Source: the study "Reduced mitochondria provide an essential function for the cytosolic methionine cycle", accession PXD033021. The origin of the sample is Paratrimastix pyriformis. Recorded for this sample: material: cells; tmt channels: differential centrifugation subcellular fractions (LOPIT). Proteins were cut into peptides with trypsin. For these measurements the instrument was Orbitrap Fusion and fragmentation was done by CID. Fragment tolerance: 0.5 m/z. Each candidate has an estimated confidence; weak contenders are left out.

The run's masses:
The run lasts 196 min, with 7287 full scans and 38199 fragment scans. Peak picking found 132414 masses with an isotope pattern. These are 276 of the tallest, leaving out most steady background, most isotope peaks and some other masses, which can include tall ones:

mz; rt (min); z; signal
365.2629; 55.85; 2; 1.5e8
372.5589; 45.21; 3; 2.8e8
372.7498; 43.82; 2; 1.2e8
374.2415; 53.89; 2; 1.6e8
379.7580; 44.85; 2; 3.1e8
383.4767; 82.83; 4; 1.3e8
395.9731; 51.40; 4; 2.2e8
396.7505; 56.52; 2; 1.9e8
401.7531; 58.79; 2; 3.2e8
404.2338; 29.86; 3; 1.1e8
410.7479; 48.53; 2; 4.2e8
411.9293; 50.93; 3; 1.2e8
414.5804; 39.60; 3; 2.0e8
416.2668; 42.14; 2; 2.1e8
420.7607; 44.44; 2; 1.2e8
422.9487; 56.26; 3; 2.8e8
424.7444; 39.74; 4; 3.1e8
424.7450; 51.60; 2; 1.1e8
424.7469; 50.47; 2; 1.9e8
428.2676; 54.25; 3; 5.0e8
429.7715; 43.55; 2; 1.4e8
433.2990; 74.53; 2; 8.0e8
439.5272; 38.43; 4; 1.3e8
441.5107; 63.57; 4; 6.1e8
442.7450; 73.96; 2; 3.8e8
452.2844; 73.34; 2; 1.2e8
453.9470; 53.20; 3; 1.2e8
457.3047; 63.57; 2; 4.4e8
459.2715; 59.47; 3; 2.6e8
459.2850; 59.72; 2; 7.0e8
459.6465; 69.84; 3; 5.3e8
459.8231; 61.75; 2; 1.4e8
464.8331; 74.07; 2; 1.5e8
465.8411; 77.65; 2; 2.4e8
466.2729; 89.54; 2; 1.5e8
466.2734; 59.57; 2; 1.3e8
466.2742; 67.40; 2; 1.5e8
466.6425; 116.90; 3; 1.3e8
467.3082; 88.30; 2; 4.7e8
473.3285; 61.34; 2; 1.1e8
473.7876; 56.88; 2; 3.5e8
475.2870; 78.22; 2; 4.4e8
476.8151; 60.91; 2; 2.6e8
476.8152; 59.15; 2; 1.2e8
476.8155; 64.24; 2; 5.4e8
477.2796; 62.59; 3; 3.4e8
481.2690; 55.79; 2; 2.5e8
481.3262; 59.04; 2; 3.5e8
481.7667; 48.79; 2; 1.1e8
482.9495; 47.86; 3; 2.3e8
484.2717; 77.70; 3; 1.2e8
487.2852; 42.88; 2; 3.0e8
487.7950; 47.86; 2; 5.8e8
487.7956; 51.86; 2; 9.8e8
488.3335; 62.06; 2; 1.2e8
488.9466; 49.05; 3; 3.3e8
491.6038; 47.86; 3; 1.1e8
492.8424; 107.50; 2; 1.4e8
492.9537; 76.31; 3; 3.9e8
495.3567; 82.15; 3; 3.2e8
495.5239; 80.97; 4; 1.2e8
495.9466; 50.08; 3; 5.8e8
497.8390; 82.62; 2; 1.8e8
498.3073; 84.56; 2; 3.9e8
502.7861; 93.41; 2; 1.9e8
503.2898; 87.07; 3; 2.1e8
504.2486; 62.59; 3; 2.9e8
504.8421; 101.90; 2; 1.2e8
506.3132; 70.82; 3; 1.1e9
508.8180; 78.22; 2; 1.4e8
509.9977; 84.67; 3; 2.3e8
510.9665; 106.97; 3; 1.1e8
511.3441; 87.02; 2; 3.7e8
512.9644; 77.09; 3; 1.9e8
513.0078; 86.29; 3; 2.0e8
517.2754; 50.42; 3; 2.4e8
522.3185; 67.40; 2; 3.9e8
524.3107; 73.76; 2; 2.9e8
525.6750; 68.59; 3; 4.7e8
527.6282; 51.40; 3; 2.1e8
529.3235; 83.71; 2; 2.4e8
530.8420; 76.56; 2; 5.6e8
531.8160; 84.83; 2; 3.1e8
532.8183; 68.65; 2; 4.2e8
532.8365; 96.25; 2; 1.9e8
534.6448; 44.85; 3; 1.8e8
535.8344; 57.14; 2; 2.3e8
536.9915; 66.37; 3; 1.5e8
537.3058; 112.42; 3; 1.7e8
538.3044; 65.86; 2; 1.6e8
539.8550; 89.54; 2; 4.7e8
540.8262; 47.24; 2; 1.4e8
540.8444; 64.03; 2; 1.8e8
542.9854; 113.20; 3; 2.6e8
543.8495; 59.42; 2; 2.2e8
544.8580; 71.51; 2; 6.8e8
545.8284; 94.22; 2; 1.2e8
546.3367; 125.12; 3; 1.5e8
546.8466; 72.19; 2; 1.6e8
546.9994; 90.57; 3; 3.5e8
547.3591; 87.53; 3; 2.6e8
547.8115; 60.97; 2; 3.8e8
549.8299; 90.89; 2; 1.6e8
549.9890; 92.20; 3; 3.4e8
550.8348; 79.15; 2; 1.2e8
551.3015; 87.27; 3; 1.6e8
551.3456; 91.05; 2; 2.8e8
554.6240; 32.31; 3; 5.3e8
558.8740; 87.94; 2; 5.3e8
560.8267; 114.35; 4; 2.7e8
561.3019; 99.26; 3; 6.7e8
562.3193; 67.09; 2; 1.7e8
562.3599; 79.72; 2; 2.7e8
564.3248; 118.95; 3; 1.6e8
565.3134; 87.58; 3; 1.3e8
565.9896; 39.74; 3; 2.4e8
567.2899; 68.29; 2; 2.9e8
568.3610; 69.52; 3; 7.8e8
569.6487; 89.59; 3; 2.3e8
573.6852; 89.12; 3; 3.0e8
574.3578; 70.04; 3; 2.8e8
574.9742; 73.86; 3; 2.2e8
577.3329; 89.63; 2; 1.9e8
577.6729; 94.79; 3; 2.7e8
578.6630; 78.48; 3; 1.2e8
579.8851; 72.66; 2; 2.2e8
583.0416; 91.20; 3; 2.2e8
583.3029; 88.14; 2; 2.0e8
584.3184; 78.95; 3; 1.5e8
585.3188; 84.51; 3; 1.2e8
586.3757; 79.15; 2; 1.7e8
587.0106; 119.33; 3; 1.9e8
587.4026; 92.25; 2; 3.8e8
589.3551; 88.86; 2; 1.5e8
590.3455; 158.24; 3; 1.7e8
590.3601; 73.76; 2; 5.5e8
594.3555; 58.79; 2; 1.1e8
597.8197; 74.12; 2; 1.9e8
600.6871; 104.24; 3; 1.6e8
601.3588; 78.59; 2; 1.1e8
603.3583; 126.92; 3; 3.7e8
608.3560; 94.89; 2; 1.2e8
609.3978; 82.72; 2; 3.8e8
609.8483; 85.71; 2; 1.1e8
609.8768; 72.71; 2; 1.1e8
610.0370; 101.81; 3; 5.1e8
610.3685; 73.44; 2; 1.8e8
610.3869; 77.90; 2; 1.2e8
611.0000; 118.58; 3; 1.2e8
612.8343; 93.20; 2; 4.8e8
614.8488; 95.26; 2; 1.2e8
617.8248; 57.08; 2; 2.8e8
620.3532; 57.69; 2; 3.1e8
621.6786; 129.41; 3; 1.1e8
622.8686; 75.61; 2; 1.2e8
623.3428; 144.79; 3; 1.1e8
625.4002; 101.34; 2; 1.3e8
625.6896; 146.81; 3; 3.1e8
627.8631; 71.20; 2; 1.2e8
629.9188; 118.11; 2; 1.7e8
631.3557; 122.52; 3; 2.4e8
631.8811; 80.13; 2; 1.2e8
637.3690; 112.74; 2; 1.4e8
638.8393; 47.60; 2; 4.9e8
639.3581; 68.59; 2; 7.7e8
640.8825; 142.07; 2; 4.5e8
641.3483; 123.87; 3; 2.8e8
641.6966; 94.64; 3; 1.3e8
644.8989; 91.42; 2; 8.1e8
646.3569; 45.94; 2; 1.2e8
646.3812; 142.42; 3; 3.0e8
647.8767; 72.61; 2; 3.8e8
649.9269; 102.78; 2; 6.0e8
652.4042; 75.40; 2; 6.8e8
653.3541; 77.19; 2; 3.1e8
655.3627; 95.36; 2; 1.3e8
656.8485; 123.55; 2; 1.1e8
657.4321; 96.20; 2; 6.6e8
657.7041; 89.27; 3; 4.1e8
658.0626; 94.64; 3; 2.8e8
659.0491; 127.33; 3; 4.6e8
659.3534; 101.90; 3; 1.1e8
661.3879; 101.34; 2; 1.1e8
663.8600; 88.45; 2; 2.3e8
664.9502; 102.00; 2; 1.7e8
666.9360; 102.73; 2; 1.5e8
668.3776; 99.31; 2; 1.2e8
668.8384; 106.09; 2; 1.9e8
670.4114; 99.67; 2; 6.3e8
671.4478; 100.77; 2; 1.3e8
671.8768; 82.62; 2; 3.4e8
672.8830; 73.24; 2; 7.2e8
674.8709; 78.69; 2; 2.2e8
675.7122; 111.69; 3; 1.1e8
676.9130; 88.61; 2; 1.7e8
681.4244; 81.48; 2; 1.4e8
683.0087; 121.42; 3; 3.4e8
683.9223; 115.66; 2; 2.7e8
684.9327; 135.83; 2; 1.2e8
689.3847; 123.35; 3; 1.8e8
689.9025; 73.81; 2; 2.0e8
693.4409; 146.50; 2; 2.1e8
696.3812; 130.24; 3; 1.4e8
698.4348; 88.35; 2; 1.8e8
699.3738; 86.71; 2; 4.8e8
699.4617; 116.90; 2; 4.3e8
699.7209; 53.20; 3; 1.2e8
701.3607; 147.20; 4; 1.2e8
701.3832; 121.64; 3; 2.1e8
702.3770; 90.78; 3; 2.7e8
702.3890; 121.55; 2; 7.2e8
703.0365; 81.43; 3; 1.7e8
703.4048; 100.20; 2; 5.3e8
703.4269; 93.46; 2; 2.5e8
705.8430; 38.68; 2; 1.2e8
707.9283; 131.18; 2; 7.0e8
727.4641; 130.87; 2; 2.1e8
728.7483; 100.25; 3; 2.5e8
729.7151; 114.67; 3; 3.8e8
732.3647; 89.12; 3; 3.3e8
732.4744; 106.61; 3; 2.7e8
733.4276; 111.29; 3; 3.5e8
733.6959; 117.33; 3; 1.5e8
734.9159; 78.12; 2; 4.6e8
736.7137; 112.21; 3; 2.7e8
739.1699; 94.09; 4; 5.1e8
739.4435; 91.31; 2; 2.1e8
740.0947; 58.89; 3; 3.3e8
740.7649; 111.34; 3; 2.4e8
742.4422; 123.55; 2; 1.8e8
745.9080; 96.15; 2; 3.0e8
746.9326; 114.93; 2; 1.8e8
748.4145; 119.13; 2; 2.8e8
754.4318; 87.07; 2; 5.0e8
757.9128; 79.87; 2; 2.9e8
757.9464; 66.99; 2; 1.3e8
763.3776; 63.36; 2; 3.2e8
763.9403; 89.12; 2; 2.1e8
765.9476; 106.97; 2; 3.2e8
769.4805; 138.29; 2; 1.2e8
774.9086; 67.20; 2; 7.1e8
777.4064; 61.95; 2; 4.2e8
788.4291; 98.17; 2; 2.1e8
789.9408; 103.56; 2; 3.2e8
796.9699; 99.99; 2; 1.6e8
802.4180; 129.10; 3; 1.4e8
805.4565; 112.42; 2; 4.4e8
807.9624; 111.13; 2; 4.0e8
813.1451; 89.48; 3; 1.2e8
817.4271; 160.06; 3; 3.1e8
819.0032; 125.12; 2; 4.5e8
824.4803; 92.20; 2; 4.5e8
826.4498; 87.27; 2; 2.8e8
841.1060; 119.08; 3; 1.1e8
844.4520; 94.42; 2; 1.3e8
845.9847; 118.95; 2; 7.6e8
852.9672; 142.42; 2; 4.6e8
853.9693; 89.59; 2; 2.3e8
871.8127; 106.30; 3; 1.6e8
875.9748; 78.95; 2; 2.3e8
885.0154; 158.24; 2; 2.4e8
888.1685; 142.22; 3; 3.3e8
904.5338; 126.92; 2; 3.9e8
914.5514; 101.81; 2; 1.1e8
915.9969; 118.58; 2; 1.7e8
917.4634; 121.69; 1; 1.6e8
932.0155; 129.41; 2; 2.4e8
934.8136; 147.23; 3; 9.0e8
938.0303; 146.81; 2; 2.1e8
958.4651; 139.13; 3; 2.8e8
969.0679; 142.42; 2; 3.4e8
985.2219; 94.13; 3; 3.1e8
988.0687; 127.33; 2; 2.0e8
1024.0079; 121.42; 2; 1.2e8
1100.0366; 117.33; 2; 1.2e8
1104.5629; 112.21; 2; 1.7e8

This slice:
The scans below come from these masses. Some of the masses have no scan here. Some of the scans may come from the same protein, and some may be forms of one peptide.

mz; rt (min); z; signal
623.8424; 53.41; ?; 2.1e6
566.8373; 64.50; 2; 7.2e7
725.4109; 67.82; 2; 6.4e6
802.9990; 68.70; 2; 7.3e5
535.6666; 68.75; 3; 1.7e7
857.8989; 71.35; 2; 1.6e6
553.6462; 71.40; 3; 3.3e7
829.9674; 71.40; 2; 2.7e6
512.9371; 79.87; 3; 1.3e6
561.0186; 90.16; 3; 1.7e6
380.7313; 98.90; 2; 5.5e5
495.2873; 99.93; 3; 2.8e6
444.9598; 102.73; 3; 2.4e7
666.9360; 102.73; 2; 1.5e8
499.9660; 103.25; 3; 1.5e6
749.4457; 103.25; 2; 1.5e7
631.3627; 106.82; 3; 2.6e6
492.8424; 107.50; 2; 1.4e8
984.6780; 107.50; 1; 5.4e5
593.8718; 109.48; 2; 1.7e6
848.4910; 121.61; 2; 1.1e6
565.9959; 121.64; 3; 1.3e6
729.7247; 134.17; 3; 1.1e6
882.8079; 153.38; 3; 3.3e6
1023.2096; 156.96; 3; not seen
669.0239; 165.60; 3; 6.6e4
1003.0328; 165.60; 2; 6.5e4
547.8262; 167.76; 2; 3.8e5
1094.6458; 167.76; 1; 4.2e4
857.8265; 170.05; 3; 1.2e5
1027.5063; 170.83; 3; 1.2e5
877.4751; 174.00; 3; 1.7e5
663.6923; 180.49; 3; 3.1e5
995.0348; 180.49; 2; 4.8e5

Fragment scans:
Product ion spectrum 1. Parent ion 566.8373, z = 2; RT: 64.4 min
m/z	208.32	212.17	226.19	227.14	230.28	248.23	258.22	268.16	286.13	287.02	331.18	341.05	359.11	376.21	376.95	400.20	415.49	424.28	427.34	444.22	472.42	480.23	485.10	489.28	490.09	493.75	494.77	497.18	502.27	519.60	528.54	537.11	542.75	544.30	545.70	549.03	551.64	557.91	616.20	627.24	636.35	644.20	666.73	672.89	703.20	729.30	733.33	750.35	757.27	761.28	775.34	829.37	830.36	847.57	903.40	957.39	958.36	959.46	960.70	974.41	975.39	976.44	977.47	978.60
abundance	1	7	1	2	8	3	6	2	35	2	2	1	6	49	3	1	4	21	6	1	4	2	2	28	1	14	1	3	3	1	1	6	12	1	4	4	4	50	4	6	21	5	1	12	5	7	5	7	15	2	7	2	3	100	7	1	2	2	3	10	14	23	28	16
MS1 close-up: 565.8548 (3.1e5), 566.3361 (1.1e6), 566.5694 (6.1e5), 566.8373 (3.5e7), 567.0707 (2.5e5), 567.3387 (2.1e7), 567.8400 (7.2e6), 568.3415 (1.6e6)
Assignments:
376.21	y1
489.28	y2
636.35	y3
750.35	y4
847.57	y5
424.28	y5²⁺
502.27	y6²⁺
286.13	b2
497.18	b4
644.20	b5
757.27	b6
359.11	y1-NH3
733.33	y4-NH3
830.36	y5-NH3
480.23	b4-NH3
627.24	b5-NH3
258.22	a2
729.30	a6
557.91	precursor-H2O²⁺
490.09	y2 iso1
Peptide call: [Acetyl]-SRPNFIK[TMT6plex]
Posterior probability: 0.95
Source protein: Adenosylhomocysteinase (PAPYR_7721, A0ABQ8UEP3)

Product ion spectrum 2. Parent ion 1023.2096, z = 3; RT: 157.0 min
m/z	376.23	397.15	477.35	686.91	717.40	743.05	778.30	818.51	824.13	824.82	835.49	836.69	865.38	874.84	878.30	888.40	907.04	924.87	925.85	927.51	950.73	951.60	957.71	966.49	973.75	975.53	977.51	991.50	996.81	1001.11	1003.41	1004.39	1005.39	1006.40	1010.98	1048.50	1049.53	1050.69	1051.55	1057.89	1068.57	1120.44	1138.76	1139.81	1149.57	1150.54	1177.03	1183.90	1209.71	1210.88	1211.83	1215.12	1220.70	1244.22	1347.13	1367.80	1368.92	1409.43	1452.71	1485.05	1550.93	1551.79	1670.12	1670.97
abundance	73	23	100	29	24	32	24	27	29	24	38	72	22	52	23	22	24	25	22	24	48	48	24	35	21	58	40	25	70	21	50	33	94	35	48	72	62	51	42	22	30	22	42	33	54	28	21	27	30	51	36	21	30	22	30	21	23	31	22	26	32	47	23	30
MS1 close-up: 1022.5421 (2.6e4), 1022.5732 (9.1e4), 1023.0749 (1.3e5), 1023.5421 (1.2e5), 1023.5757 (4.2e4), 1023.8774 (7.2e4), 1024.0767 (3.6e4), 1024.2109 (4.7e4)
Assignments:
376.23	y1
717.40	y4
991.50	y6
1048.50	y7
1149.57	y8
1220.70	y9
1183.90	y19²⁺
975.53	b6
743.05	b11²⁺
824.82	b12²⁺
924.87	b14²⁺
1010.98	b16²⁺
1347.13	b22²⁺
1150.54	y8 iso1
Peptide call: [TMT6plex]-TLEEC[Carbamidomethyl]LPLADIYVTATGNC[Carbamidomethyl]DIIK[TMT6plex]
Posterior probability: 0.90
Source protein: Adenosylhomocysteinase (PAPYR_7721, A0ABQ8UEP3)

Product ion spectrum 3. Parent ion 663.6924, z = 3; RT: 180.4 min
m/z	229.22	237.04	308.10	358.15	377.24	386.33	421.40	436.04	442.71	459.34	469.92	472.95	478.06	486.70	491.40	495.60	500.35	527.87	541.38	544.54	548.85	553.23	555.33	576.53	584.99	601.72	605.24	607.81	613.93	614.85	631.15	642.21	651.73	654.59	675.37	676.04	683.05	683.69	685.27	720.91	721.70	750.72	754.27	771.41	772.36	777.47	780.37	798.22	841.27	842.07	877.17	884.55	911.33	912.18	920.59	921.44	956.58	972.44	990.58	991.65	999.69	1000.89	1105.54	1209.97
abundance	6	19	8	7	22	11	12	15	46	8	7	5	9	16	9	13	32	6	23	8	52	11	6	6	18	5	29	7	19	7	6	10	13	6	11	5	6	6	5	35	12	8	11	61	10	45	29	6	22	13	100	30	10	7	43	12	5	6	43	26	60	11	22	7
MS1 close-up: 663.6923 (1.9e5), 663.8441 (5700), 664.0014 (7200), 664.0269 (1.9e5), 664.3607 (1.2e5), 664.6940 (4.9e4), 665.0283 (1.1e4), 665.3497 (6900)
Assignments:
237.04	y2
308.10	y3
436.04	y4
780.37	y7
990.58	y9
1105.54	y10
541.38	b3
771.41	b5
884.55	b6
999.69	b7
500.35	b7²⁺
548.85	b8²⁺
605.24	b9²⁺
685.27	b10²⁺
720.91	b11²⁺
777.47	b12²⁺
841.27	b13²⁺
877.17	b14²⁺
920.59	b15²⁺
972.44	y9-H2O
772.36	b5 iso1
991.65	y9 iso1
Peptide call: [TMT6plex]-VIVTEIDPIC[Carbamidomethyl]ALQASM
Posterior probability: 0.99
Source protein: Adenosylhomocysteinase (PAPYR_7721, A0ABQ8UEP3)

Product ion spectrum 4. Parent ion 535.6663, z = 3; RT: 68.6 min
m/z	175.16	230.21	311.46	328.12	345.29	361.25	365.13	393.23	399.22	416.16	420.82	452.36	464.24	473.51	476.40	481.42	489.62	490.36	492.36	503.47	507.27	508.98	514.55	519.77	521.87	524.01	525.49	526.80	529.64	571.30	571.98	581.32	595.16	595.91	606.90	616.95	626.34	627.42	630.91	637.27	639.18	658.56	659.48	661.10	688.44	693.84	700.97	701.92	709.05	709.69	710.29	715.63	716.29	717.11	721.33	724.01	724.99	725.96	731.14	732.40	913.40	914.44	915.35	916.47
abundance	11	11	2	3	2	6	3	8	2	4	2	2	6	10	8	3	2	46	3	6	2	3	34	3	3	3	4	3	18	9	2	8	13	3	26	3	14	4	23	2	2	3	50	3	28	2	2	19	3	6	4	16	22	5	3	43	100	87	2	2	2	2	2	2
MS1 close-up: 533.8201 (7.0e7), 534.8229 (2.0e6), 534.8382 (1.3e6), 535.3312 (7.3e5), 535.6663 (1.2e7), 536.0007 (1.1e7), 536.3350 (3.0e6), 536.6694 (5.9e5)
Assignments:
175.16	y1
345.29	y3
416.16	y4
626.34	y6
492.36	y7²⁺
571.30	y9²⁺
606.90	y10²⁺
393.23	b1
464.24	b2
490.36	b5²⁺
595.16	b7²⁺
630.91	b8²⁺
659.48	b9²⁺
716.29	b10²⁺
507.27	a3
627.42	y6 iso1
Peptide call: [TMT6plex]-YAASK[TMT6plex]PLAGIR
Posterior probability: 0.99
Source protein: Adenosylhomocysteinase (PAPYR_7721, A0ABQ8UEP3)

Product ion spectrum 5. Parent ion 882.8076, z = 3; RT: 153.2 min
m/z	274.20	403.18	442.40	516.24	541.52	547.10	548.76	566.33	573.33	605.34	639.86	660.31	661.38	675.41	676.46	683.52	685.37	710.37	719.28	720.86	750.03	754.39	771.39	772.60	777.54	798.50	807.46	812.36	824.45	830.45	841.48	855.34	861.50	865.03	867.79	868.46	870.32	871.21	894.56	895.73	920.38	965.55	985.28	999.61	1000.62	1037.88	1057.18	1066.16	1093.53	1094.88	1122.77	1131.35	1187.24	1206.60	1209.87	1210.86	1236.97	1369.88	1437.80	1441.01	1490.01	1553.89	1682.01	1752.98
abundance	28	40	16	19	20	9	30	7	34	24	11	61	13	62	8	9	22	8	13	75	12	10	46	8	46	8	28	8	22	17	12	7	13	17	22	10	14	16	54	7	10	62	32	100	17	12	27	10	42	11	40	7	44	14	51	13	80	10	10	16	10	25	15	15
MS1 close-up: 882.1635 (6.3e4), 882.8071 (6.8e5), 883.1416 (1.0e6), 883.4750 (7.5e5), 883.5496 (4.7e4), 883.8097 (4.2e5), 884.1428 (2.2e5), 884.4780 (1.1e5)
Compared with scan 3, the neutral mass is about 657.35 Da heavier. The peaks in common include that scan's b5, b7, b9²⁺, b10²⁺, b11²⁺, b12²⁺, b13²⁺ and b15²⁺. Moved by the same mass: that scan's y2 to 894.56 (y8 here), y3 to 965.55 (y9 here), y4 to 1093.53 (y10 here), y7 to 1437.80 (y13 here).
Assignments:
274.20	y2
403.18	y3
516.24	y4
573.33	y5
660.31	y6
807.46	y7
894.56	y8
965.55	y9
1093.53	y10
1206.60	y11
1437.80	y13
719.28	y13²⁺
824.45	y15²⁺
442.40	b2
541.52	b3
771.39	b5
999.61	b7
1209.87	b9
605.34	b9²⁺
1369.88	b10
685.37	b10²⁺
1441.01	b11
720.86	b11²⁺
1553.89	b12
777.54	b12²⁺
1682.01	b13
841.48	b13²⁺
1752.98	b14
920.38	b15²⁺
1037.88	b17²⁺
1066.16	b18²⁺
1122.77	b19²⁺
1187.24	b20²⁺
1236.97	b21²⁺
710.37	y13-H2O²⁺
985.28	b16-H2O²⁺
1057.18	b18-H2O²⁺
661.38	y6 iso1
895.73	y8 iso1
1000.62	b7 iso1
1210.86	b9 iso1
Peptide call: [TMT6plex]-VIVTEIDPIC[Carbamidomethyl]ALQASM[Oxidation]SGLEVR
Posterior probability: 0.99
Source protein: Adenosylhomocysteinase (PAPYR_7721, A0ABQ8UEP3)

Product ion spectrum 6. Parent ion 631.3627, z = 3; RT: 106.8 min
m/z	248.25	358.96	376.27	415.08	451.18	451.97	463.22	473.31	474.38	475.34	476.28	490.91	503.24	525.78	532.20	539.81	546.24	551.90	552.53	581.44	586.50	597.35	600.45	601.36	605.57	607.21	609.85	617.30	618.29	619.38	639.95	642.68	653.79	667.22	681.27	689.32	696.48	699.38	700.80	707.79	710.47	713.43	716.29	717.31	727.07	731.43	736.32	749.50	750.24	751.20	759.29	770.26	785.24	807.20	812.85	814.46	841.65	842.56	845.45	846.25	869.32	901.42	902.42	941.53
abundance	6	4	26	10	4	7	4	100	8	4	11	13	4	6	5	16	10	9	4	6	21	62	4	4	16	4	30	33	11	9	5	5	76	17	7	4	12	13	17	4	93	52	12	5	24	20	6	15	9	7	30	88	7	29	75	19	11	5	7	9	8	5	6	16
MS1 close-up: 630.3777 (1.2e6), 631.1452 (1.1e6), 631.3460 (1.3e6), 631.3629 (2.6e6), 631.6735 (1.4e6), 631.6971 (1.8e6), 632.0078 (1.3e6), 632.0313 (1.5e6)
Assignments:
376.27	y1
473.31	y2
586.50	y3
699.38	y4
814.46	y5
476.28	y6²⁺
581.44	y8²⁺
503.24	b3
600.45	b4
731.43	b5
415.08	b6²⁺
941.53	b7
539.81	b8²⁺
597.35	b9²⁺
653.79	b10²⁺
710.47	b11²⁺
759.29	b12²⁺
713.43	b5-H2O
474.38	y2 iso1
Peptide call: [TMT6plex]-DSAPMPLHDLLPK[TMT6plex]
Posterior probability: 0.99
Source protein: Cytidine deaminase (PAPYR_1093, A0ABQ8UWF9)

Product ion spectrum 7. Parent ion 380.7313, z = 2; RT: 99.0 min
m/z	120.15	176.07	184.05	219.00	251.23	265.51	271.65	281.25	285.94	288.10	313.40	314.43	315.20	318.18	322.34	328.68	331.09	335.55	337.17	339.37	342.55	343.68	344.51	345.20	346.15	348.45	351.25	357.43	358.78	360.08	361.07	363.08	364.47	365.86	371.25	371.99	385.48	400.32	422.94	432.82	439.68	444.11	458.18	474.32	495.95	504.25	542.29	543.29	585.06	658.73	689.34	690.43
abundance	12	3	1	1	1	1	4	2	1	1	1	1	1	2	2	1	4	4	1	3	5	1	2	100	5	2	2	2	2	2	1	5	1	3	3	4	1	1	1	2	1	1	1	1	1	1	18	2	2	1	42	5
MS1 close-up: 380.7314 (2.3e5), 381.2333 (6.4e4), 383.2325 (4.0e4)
Assignments: nothing assigned
Peptide call: not identified

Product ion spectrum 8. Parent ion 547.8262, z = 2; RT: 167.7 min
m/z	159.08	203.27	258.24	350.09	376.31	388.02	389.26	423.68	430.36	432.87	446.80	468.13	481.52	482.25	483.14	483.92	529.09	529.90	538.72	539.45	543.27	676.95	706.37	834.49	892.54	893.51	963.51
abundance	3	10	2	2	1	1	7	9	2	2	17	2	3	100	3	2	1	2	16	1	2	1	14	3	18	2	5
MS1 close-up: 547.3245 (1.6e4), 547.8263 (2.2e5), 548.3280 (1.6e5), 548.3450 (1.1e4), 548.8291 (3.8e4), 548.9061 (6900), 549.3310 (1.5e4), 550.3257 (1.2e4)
Assignments:
203.27	y2
389.26	y3
430.36	b2
706.37	b4
892.54	b5
963.51	b6
538.72	precursor-H2O²⁺
159.08	W immonium
893.51	b5 iso1
Peptide call: [TMT6plex]-SLLYWAL
Posterior probability: 0.99
Source protein: Uncharacterized protein (PAPYR_804, A0ABQ8UXD9)

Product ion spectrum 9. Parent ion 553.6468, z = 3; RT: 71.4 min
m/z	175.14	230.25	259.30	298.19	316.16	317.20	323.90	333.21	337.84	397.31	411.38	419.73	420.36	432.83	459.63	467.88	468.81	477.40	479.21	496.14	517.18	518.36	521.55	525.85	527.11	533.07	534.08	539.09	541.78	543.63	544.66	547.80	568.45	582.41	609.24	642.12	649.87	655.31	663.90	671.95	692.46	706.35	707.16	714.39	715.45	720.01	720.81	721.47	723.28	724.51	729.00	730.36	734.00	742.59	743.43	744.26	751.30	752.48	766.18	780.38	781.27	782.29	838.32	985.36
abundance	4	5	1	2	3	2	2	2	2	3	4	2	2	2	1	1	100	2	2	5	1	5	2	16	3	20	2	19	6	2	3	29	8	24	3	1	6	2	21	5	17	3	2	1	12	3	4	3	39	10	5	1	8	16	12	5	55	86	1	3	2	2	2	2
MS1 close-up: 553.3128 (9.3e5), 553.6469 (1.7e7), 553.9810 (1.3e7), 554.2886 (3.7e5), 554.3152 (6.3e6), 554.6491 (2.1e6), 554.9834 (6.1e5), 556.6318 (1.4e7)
Assignments:
175.14	y1
496.14	y4
609.24	y5
723.28	y6
671.95	y9²⁺
468.81	b4²⁺
525.85	b5²⁺
582.41	b6²⁺
663.90	b7²⁺
692.46	b8²⁺
316.16	y3-NH3
479.21	y4-NH3
706.35	y6-NH3
734.00	b9-H2O²⁺
547.80	precursor-H2O³⁺
707.16	y6-NH3 iso1
Peptide call: [TMT6plex]-SK[TMT6plex]FDNLYGTR
Posterior probability: 0.99
Source protein: Adenosylhomocysteinase (PAPYR_7721, A0ABQ8UEP3)

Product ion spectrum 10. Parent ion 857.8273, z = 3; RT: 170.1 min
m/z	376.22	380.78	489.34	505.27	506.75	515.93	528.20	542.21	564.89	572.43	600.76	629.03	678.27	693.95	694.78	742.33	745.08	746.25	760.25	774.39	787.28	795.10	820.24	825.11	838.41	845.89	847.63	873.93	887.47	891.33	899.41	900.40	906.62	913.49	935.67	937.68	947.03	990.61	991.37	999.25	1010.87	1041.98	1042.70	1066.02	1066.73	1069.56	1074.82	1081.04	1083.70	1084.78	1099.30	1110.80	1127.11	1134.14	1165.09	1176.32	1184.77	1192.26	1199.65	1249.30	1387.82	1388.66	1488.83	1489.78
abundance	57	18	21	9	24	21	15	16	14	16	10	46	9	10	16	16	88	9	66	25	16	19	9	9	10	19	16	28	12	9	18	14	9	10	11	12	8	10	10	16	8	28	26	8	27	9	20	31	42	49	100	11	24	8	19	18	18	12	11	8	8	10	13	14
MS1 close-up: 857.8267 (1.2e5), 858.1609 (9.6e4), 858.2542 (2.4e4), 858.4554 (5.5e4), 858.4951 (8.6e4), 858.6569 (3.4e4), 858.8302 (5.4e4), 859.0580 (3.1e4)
Assignments:
376.22	y1
489.34	y2
774.39	y5
887.47	y6
1083.70	y8
1184.77	y9
1199.65	b10
629.03	b11²⁺
1387.82	b12
1488.83	b13
745.08	b13²⁺
899.41	b16²⁺
1041.98	b19²⁺
787.28	y13²⁺ or b6
1489.78	b13 iso1
Peptide call: [TMT6plex]-APFGANLVEAGMTPVIGDLLK[TMT6plex]
Posterior probability: 0.99
Source protein: Uncharacterized protein (PAPYR_1850, A0ABQ8UTQ3)

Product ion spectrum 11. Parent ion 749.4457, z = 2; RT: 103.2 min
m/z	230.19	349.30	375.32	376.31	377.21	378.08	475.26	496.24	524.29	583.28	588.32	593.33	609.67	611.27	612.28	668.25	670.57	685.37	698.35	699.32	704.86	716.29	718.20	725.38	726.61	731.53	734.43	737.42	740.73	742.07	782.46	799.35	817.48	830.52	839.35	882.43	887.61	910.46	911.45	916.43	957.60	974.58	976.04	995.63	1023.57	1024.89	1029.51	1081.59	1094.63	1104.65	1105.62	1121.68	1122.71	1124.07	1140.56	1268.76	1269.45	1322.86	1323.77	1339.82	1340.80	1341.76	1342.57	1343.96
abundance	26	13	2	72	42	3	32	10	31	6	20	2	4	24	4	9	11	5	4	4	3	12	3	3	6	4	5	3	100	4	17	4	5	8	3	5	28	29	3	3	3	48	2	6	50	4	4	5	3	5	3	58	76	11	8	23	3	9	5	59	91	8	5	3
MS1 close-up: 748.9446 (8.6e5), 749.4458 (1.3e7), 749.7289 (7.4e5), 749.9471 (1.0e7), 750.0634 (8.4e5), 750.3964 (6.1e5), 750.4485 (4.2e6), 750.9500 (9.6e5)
Assignments:
376.31	y1
475.26	y2
588.32	y3
716.29	y4
830.52	y5
887.61	y6
974.58	y7
1121.68	y8
524.29	b2
611.27	b3
668.25	b4
782.46	b5
910.46	b6
1023.57	b7
1122.71	b8
957.60	y7-NH3
593.33	b3-H2O
349.30	a1
496.24	a2
583.28	a3
882.43	a6
995.63	a7
1094.63	a8
740.73	precursor-H2O²⁺
612.28	b3 iso1
911.45	b6 iso1
Peptide call: [TMT6plex]-FFSGNQLVK[TMT6plex]
Posterior probability: 0.99
Source protein: Uncharacterized protein (PAPYR_804, A0ABQ8UXD9)

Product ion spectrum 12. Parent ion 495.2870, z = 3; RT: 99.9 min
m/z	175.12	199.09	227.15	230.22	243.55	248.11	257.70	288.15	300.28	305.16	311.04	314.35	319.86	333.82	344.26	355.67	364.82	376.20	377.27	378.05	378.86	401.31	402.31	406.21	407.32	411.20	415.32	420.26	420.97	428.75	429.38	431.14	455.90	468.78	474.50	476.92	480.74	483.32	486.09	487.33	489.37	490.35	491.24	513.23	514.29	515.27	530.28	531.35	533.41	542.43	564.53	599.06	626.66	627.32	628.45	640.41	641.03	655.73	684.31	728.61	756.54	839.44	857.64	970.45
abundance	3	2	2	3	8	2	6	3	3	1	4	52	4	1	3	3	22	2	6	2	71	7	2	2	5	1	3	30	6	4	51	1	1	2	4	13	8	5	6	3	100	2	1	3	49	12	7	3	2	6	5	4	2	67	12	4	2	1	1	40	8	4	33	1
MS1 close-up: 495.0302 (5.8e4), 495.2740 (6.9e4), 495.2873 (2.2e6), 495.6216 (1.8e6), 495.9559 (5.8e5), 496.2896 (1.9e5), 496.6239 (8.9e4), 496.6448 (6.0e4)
Assignments:
175.12	y1
288.15	y2
401.31	y3
530.28	y4
728.61	y6
364.82	y6²⁺
377.27	b1
514.29	b2
257.70	b2²⁺
756.54	b4
378.86	b4²⁺
542.43	b7²⁺
599.06	b8²⁺
476.92	y8-H2O²⁺
314.35	y5²⁺ or b3²⁺
420.26	b5-H2O²⁺ or y7-H2O²⁺
429.38	y7²⁺ or b5²⁺
627.32	y5 or b3
857.64	y7 or b5
489.37	precursor-H2O³⁺
402.31	y3 iso1
515.27	b2 iso1
531.35	y4 iso1
Peptide call: [TMT6plex]-FHLETPELLR
Posterior probability: 0.99
Source protein: Cytidine deaminase (PAPYR_1093, A0ABQ8UWF9)

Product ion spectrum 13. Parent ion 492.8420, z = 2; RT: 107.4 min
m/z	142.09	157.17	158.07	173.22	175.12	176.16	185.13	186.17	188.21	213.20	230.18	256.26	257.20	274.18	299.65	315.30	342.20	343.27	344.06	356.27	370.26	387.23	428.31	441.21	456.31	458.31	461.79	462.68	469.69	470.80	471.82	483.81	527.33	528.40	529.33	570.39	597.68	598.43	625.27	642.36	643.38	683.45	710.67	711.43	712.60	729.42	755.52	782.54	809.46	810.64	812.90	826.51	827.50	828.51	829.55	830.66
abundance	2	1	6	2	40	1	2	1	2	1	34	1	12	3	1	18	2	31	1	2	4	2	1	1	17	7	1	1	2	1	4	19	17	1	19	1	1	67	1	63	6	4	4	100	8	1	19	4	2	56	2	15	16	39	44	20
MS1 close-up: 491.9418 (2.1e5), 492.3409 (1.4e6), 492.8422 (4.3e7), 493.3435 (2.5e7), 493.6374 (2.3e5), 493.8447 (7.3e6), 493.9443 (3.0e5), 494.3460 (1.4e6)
Assignments:
175.12	y1
274.18	y2
387.23	y3
458.31	y4
529.33	y5
642.36	y6
343.27	b1
456.31	b2
527.33	b3
598.43	b4
711.43	b5
810.64	b6
158.07	y1-NH3
257.20	y2-NH3
370.26	y3-NH3
315.30	a1
683.45	a5
782.54	a6
483.81	precursor-H2O²⁺
528.40	b3 iso1
643.38	y6 iso1
712.60	b5 iso1
Peptide call: [TMT6plex]-ILAALVR
Posterior probability: 0.95
Source protein: Adenosylhomocysteinase (PAPYR_7721, A0ABQ8UEP3)

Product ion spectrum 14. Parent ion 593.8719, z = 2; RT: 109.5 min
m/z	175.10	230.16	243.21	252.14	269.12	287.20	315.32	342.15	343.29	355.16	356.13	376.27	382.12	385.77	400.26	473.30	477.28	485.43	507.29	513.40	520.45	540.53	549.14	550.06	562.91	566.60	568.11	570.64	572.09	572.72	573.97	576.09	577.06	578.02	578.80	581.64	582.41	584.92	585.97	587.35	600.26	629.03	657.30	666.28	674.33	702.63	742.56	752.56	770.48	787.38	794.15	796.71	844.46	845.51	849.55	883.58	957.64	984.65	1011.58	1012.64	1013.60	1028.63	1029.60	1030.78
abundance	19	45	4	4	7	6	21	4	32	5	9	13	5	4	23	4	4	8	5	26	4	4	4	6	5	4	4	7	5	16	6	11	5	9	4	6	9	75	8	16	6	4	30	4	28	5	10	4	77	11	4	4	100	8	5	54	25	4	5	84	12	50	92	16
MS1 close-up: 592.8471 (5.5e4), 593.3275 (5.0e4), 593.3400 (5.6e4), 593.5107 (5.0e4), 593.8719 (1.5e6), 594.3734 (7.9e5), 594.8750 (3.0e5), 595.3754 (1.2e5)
Assignments:
175.10	y1
587.35	y5
674.33	y6
787.38	y7
844.46	y8
343.29	b1
400.26	b2
513.40	b3
600.26	b4
770.48	b6
883.58	b7
1012.64	b8
287.20	y2-NH3
582.41	b4-H2O
752.56	b6-H2O
315.32	a1
485.43	a3
984.65	a8
657.30	b5 or y6-NH3
584.92	precursor-H2O²⁺
845.51	y8 iso1
1013.60	b8 iso1
Peptide call: [TMT6plex]-IGLSGLLER
Posterior probability: 0.99
Source protein: Uncharacterized protein (PAPYR_804, A0ABQ8UXD9)

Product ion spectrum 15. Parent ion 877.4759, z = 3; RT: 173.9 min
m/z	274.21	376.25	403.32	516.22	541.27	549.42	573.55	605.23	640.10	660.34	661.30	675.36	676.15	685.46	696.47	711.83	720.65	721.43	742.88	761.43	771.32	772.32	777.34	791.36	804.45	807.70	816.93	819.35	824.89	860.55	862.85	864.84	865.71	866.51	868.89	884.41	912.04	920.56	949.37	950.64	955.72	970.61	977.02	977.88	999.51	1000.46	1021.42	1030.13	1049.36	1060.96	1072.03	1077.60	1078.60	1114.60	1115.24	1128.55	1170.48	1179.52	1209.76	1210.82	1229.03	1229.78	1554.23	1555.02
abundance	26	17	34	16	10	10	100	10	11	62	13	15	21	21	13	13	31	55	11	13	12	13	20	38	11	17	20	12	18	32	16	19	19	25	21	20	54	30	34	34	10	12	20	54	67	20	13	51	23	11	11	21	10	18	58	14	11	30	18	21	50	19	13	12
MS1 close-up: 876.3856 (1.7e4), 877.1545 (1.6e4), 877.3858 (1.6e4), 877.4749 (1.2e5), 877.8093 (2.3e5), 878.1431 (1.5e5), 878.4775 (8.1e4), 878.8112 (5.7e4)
Against scan 5, this peptide measures about 16.00 Da lighter. The peaks in common include that scan's b11²⁺, b12²⁺, b15²⁺, y2, y3, y4, y5 and y6. Moved by the same mass, divided by the ion's charge: that scan's b19²⁺ to 1114.60, b20²⁺ to 1179.52, b21²⁺ to 1229.03, y7 to 791.36, y9 to 949.37.
Assignments:
274.21	y2
403.32	y3
516.22	y4
573.55	y5
660.34	y6
791.36	y7
949.37	y9
1077.60	y10
541.27	b3
771.32	b5
884.41	b6
999.51	b7
1209.76	b9
720.65	b11²⁺
777.34	b12²⁺
920.56	b15²⁺
1114.60	b19²⁺
1179.52	b20²⁺
1229.03	b21²⁺
866.51	b6-H2O
977.02	b16-H2O²⁺
711.83	y13²⁺ or b11-H2O²⁺
661.30	y6 iso1
1000.46	b7 iso1
Peptide call: [TMT6plex]-VIVTEIDPIC[Carbamidomethyl]ALQASMSGLEVR
Posterior probability: 0.99
Source protein: Adenosylhomocysteinase (PAPYR_7721, A0ABQ8UEP3)

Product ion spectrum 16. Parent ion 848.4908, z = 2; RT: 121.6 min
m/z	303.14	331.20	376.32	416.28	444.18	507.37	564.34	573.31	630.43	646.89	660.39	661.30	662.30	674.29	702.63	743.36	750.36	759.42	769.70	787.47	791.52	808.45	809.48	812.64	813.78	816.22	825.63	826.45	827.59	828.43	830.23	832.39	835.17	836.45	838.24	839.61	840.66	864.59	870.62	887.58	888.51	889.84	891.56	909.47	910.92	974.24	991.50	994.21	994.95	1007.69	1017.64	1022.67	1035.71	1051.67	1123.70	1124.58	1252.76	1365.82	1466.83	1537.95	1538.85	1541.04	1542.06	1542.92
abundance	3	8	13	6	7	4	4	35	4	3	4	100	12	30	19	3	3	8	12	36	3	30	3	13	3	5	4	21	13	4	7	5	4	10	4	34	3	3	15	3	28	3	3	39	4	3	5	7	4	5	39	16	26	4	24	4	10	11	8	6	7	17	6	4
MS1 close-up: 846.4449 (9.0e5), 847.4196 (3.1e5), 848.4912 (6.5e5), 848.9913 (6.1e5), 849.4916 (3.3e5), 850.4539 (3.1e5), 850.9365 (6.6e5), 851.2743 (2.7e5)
Assignments:
376.32	y1
507.37	y2
564.34	y3
661.30	y4
808.45	y5
909.47	y6
1022.67	y7
1123.70	y8
1252.76	y9
1365.82	y10
331.20	b1
444.18	b2
573.31	b3
674.29	b4
787.47	b5
888.51	b6
1035.71	b7
791.52	y5-NH3
891.56	y6-H2O
870.62	b6-H2O
1017.64	b7-H2O
303.14	a1
416.28	a2
759.42	a5
1007.69	a7
839.61	precursor-H2O²⁺
662.30	y4 iso1
809.48	y5 iso1
1124.58	y8 iso1
Peptide call: [TMT6plex]-TLETITFPGMK[TMT6plex]
Posterior probability: 0.99
Source protein: Adenosylhomocysteinase (PAPYR_7721, A0ABQ8UEP3)

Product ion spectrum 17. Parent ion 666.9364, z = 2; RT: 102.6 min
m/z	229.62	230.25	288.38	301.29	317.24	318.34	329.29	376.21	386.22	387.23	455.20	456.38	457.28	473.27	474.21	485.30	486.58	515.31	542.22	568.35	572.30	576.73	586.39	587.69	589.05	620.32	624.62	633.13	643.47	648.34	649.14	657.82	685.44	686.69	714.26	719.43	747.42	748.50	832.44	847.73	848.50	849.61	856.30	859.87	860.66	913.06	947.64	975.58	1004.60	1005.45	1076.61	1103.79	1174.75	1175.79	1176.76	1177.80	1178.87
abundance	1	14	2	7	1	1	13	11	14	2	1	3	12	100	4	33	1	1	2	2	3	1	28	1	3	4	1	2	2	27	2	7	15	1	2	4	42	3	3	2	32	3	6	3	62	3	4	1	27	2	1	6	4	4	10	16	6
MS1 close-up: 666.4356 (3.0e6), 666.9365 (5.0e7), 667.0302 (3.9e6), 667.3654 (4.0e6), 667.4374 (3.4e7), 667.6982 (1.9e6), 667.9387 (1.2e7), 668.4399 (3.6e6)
Assignments:
376.21	y1
473.27	y2
586.39	y3
685.44	y4
848.50	y5
947.64	y6
1004.60	y7
329.29	b1
386.22	b2
485.30	b3
648.34	b4
747.42	b5
860.66	b6
456.38	y2-NH3
568.35	y3-H2O
301.29	a1
457.28	a3
620.32	a4
719.43	a5
832.44	a6
657.82	precursor-H2O²⁺
387.23	b2 iso1
474.21	y2 iso1
649.14	b4 iso1
748.50	b5 iso1
849.61	y5 iso1
1005.45	y7 iso1
Peptide call: [TMT6plex]-VGVYVLPK[TMT6plex]
Posterior probability: 0.99
Source protein: Adenosylhomocysteinase (PAPYR_7721, A0ABQ8UEP3)

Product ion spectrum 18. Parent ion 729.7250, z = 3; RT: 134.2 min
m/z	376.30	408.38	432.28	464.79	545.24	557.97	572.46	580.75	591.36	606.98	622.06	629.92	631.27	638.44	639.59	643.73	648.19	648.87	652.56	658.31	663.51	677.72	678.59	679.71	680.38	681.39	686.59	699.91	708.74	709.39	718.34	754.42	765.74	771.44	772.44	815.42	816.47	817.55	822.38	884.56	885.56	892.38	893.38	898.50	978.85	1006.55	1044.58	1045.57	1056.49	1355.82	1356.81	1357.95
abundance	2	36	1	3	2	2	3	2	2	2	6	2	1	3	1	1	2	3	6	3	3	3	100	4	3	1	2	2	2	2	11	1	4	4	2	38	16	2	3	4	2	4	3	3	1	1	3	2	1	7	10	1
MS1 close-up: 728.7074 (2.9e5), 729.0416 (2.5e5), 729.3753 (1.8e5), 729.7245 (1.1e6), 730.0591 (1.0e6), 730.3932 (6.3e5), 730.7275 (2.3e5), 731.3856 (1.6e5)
Assignments:
658.31	y6
771.44	y7
1044.58	y9
680.38	b3
892.38	b5
572.46	b7²⁺
822.38	b11²⁺
681.39	b3 iso1
772.44	y7 iso1
893.38	b5 iso1
1045.57	y9 iso1
Peptide call: [TMT6plex]-W[Trp->Kynurenin]IFPDNHC[Carbamidomethyl]IILLAEGR
Posterior probability: 0.40
Source protein: Adenosylhomocysteinase (PAPYR_7721, A0ABQ8UEP3), if the peptide is right

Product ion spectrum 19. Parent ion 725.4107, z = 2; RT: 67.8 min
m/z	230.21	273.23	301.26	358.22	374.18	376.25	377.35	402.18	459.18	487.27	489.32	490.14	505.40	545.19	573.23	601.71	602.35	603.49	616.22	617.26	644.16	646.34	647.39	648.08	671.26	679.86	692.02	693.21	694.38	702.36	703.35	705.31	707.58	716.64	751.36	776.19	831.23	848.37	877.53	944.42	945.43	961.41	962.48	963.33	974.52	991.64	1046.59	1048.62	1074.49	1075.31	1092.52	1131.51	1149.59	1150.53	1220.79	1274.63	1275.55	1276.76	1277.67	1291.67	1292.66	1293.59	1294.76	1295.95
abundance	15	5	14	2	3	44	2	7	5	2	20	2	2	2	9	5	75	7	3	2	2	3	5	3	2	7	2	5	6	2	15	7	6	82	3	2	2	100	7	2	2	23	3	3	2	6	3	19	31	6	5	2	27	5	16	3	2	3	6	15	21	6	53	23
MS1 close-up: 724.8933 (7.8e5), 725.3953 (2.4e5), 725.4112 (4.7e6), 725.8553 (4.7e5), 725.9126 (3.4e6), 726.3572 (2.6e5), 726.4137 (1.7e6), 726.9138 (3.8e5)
Against scan 2, the neutral mass is about 1617.80 Da lighter. The peaks in common include that scan's y1, y6, y7 and y8.
Assignments:
376.25	y1
489.32	y2
602.35	y3
877.53	y5
991.64	y6
1048.62	y7
1149.59	y8
301.26	b1
402.18	b2
459.18	b3
573.23	b4
848.37	b6
961.41	b7
1074.49	b8
358.22	y1-H2O
974.52	y6-NH3
1131.51	y8-H2O
831.23	b6-NH3
944.42	b7-NH3
273.23	a1
374.18	a2
705.31	a5
1046.59	a8
716.64	precursor-H2O²⁺
377.35	y1 iso1
490.14	y2 iso1
603.49	y3 iso1
962.48	b7 iso1
1075.31	b8 iso1
1150.53	y8 iso1
Peptide call: [TMT6plex]-ATGNC[Carbamidomethyl]DIIK[TMT6plex]
Posterior probability: 0.99
Source protein: Adenosylhomocysteinase (PAPYR_7721, A0ABQ8UEP3)

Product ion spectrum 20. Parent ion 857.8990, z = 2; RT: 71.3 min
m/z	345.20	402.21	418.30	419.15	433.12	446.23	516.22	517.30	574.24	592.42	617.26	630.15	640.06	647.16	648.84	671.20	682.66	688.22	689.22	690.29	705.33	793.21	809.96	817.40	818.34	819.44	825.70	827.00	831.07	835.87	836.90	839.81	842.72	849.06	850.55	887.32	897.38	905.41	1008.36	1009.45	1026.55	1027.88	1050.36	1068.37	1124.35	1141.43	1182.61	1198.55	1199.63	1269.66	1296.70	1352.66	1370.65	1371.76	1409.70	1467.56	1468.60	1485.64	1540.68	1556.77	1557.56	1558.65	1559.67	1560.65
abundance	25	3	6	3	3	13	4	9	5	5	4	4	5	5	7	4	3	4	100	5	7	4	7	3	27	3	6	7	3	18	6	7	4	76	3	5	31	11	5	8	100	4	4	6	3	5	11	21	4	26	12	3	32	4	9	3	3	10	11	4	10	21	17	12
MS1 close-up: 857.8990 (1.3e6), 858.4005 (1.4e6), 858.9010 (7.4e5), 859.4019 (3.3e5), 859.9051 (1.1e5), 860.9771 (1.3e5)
Assignments:
897.38	y7
1026.55	y8
1141.43	y9
1198.55	y10
1269.66	y11
1370.65	y12
345.20	b1
446.23	b2
517.30	b3
574.24	b4
689.22	b5
818.34	b6
905.41	b7
1068.37	b8
1182.61	b9
1296.70	b10
1409.70	b11
1540.68	b12
402.21	y3-NH3
516.22	y4-NH3
1009.45	y8-NH3
1352.66	y12-H2O
887.32	b7-H2O
418.30	a2
849.06	precursor-H2O²⁺
690.29	b5 iso1
819.44	b6 iso1
1199.63	y10 iso1
1371.76	y12 iso1
Peptide call: [TMT6plex]-DTAGDESYNNIMR
Posterior probability: 0.99
Source protein: Rabl2a protein (PAPYR_4185, A0ABQ8ULU1)

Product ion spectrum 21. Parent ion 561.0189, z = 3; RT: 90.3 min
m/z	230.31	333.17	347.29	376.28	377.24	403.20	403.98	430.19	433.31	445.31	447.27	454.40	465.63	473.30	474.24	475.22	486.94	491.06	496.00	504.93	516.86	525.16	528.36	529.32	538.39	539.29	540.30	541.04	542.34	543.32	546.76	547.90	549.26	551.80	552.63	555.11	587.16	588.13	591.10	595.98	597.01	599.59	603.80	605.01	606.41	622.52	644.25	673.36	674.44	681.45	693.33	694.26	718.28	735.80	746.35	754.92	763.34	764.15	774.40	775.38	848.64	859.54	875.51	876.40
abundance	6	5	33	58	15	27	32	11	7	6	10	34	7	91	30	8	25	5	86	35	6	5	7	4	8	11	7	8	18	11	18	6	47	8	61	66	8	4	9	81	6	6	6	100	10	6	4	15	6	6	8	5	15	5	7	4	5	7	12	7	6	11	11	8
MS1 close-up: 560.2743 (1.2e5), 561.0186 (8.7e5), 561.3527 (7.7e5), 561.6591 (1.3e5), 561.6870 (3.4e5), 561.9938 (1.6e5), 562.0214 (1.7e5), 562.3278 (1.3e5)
Assignments:
376.28	y1
473.30	y2
673.36	y4
774.40	y5
875.51	y6
447.27	y10³⁺
693.33	b4
347.29	b4²⁺
403.98	b5²⁺
454.40	b6²⁺
504.93	b7²⁺
605.01	b9²⁺
542.34	y3-H2O
538.39	b3-H2O
539.29	b3-NH3
496.00	b7-H2O²⁺
595.98	b9-H2O²⁺
528.36	a3
555.11	precursor-H2O³⁺
377.24	y1 iso1
474.24	y2 iso1
674.44	y4 iso1
694.26	b4 iso1
775.38	y5 iso1
876.40	y6 iso1
Peptide call: [TMT6plex]-LNVHLTTLSPK[TMT6plex]
Posterior probability: 0.70
Source protein: Adenosylhomocysteinase (PAPYR_7721, A0ABQ8UEP3), if the peptide is right

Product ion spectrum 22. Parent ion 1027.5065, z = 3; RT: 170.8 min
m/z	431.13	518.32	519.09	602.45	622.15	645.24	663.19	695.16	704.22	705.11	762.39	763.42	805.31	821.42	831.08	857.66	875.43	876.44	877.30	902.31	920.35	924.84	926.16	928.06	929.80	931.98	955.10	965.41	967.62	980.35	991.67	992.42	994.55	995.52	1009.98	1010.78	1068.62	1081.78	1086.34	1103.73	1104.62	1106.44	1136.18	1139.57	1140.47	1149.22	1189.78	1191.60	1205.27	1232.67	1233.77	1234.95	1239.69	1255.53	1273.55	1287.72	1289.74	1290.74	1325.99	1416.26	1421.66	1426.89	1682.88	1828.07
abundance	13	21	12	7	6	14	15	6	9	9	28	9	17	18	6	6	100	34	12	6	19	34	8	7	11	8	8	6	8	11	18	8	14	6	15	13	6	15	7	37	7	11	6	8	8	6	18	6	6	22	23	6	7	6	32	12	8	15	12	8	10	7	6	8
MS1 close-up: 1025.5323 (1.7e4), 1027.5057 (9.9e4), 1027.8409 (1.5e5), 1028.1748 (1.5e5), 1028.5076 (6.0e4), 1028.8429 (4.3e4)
Assignments: nothing assigned
Peptide call: not identified

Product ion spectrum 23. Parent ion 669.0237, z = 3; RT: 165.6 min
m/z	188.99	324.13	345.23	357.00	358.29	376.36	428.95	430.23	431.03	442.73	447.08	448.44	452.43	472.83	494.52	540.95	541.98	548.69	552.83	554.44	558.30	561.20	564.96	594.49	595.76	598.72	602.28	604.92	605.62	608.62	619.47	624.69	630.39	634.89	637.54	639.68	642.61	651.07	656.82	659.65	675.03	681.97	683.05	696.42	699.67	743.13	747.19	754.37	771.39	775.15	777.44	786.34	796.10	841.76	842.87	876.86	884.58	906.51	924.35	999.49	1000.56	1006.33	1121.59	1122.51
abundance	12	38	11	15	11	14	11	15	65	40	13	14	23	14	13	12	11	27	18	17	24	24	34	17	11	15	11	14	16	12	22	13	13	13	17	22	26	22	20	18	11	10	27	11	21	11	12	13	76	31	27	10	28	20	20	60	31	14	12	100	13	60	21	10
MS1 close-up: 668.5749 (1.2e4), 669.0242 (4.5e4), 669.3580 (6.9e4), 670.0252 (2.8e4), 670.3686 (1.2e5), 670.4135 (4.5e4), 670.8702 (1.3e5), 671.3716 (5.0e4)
Compared with scan 3, this peptide measures about 15.99 Da heavier. The peaks in common include that scan's b5, b6, b7, b9²⁺, b12²⁺, b13²⁺ and b14²⁺. Shifted by that mass: that scan's y3 to 324.13, y9 to 1006.33, y10 to 1121.59.
Assignments:
324.13	y3
564.96	y5
1006.33	y9
1121.59	y10
642.61	b4
771.39	b5
884.58	b6
999.49	b7
605.62	b9²⁺
777.44	b12²⁺
841.76	b13²⁺
876.86	b14²⁺
1000.56	b7 iso1
1122.51	y10 iso1
Peptide call: [TMT6plex]-VIVTEIDPIC[Carbamidomethyl]ALQASM[Oxidation]
Posterior probability: 0.99
Source protein: Adenosylhomocysteinase (PAPYR_7721, A0ABQ8UEP3)

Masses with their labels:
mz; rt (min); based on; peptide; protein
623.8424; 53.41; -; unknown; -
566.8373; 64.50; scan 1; [Acetyl]-SRPNFIK[TMT6plex]; Adenosylhomocysteinase (A0ABQ8UEP3)
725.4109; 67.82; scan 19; [TMT6plex]-ATGNC[Carbamidomethyl]DIIK[TMT6plex]; Adenosylhomocysteinase (A0ABQ8UEP3)
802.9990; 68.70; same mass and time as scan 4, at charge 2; [TMT6plex]-YAASK[TMT6plex]PLAGIR; Adenosylhomocysteinase (A0ABQ8UEP3)
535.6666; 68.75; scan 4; [TMT6plex]-YAASK[TMT6plex]PLAGIR; Adenosylhomocysteinase (A0ABQ8UEP3)
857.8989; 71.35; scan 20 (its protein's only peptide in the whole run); [TMT6plex]-DTAGDESYNNIMR; Rabl2a protein (A0ABQ8ULU1) (rests on one peptide)
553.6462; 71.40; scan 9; [TMT6plex]-SK[TMT6plex]FDNLYGTR; Adenosylhomocysteinase (A0ABQ8UEP3)
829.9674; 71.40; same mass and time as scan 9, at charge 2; [TMT6plex]-SK[TMT6plex]FDNLYGTR; Adenosylhomocysteinase (A0ABQ8UEP3)
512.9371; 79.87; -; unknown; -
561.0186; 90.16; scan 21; [TMT6plex]-LNVHLTTLSPK[TMT6plex] (uncertain); Adenosylhomocysteinase (A0ABQ8UEP3), if the peptide is right
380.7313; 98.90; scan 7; unknown; -
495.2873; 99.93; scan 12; [TMT6plex]-FHLETPELLR; Cytidine deaminase (A0ABQ8UWF9)
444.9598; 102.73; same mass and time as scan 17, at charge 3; [TMT6plex]-VGVYVLPK[TMT6plex]; Adenosylhomocysteinase (A0ABQ8UEP3)
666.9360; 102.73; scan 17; [TMT6plex]-VGVYVLPK[TMT6plex]; Adenosylhomocysteinase (A0ABQ8UEP3)
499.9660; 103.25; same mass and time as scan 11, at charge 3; [TMT6plex]-FFSGNQLVK[TMT6plex]; Uncharacterized protein (A0ABQ8UXD9)
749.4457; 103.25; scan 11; [TMT6plex]-FFSGNQLVK[TMT6plex]; Uncharacterized protein (A0ABQ8UXD9)
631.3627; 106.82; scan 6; [TMT6plex]-DSAPMPLHDLLPK[TMT6plex]; Cytidine deaminase (A0ABQ8UWF9)
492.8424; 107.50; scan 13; [TMT6plex]-ILAALVR; Adenosylhomocysteinase (A0ABQ8UEP3)
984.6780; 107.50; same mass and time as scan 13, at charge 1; [TMT6plex]-ILAALVR; Adenosylhomocysteinase (A0ABQ8UEP3)
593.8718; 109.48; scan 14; [TMT6plex]-IGLSGLLER; Uncharacterized protein (A0ABQ8UXD9)
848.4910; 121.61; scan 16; [TMT6plex]-TLETITFPGMK[TMT6plex]; Adenosylhomocysteinase (A0ABQ8UEP3)
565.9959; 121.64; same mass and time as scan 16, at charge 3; [TMT6plex]-TLETITFPGMK[TMT6plex]; Adenosylhomocysteinase (A0ABQ8UEP3)
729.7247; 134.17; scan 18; [TMT6plex]-W[Trp->Kynurenin]IFPDNHC[Carbamidomethyl]IILLAEGR (only a guess); Adenosylhomocysteinase (A0ABQ8UEP3), if the peptide is right
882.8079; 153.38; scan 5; [TMT6plex]-VIVTEIDPIC[Carbamidomethyl]ALQASM[Oxidation]SGLEVR; Adenosylhomocysteinase (A0ABQ8UEP3)
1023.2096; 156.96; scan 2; [TMT6plex]-TLEEC[Carbamidomethyl]LPLADIYVTATGNC[Carbamidomethyl]DIIK[TMT6plex]; Adenosylhomocysteinase (A0ABQ8UEP3)
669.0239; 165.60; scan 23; [TMT6plex]-VIVTEIDPIC[Carbamidomethyl]ALQASM[Oxidation]; Adenosylhomocysteinase (A0ABQ8UEP3)
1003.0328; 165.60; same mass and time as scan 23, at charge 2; [TMT6plex]-VIVTEIDPIC[Carbamidomethyl]ALQASM[Oxidation]; Adenosylhomocysteinase (A0ABQ8UEP3)
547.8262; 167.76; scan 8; [TMT6plex]-SLLYWAL; Uncharacterized protein (A0ABQ8UXD9)
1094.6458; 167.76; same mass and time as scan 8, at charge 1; [TMT6plex]-SLLYWAL; Uncharacterized protein (A0ABQ8UXD9)
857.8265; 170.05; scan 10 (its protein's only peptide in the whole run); [TMT6plex]-APFGANLVEAGMTPVIGDLLK[TMT6plex]; Uncharacterized protein (A0ABQ8UTQ3) (rests on one peptide)
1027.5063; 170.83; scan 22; unknown; -
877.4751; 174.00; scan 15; [TMT6plex]-VIVTEIDPIC[Carbamidomethyl]ALQASMSGLEVR; Adenosylhomocysteinase (A0ABQ8UEP3)
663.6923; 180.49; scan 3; [TMT6plex]-VIVTEIDPIC[Carbamidomethyl]ALQASM; Adenosylhomocysteinase (A0ABQ8UEP3)
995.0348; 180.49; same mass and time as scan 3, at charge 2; [TMT6plex]-VIVTEIDPIC[Carbamidomethyl]ALQASM; Adenosylhomocysteinase (A0ABQ8UEP3)

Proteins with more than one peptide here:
- Scans 1, 2, 3, 4, 5, 9, 13, 15, 16, 17, 19 and 23: 10 peptides of Adenosylhomocysteinase (PAPYR_7721, A0ABQ8UEP3). These scans cover residues 2-8, 37-47, 112-122, 161-167, 221-230, 273-317 and 415-422 of its 466 residues. Scans 18 and 21 may belong here too.
- Scans 6 and 12: 2 peptides of Cytidine deaminase (PAPYR_1093, A0ABQ8UWF9). These scans cover residues 81-90 and 187-199 of its 323 residues.
- Scans 8, 11 and 14: 3 peptides of Uncharacterized protein (PAPYR_804, A0ABQ8UXD9). These scans cover residues 145-151, 163-171 and 253-261 of its 324 residues.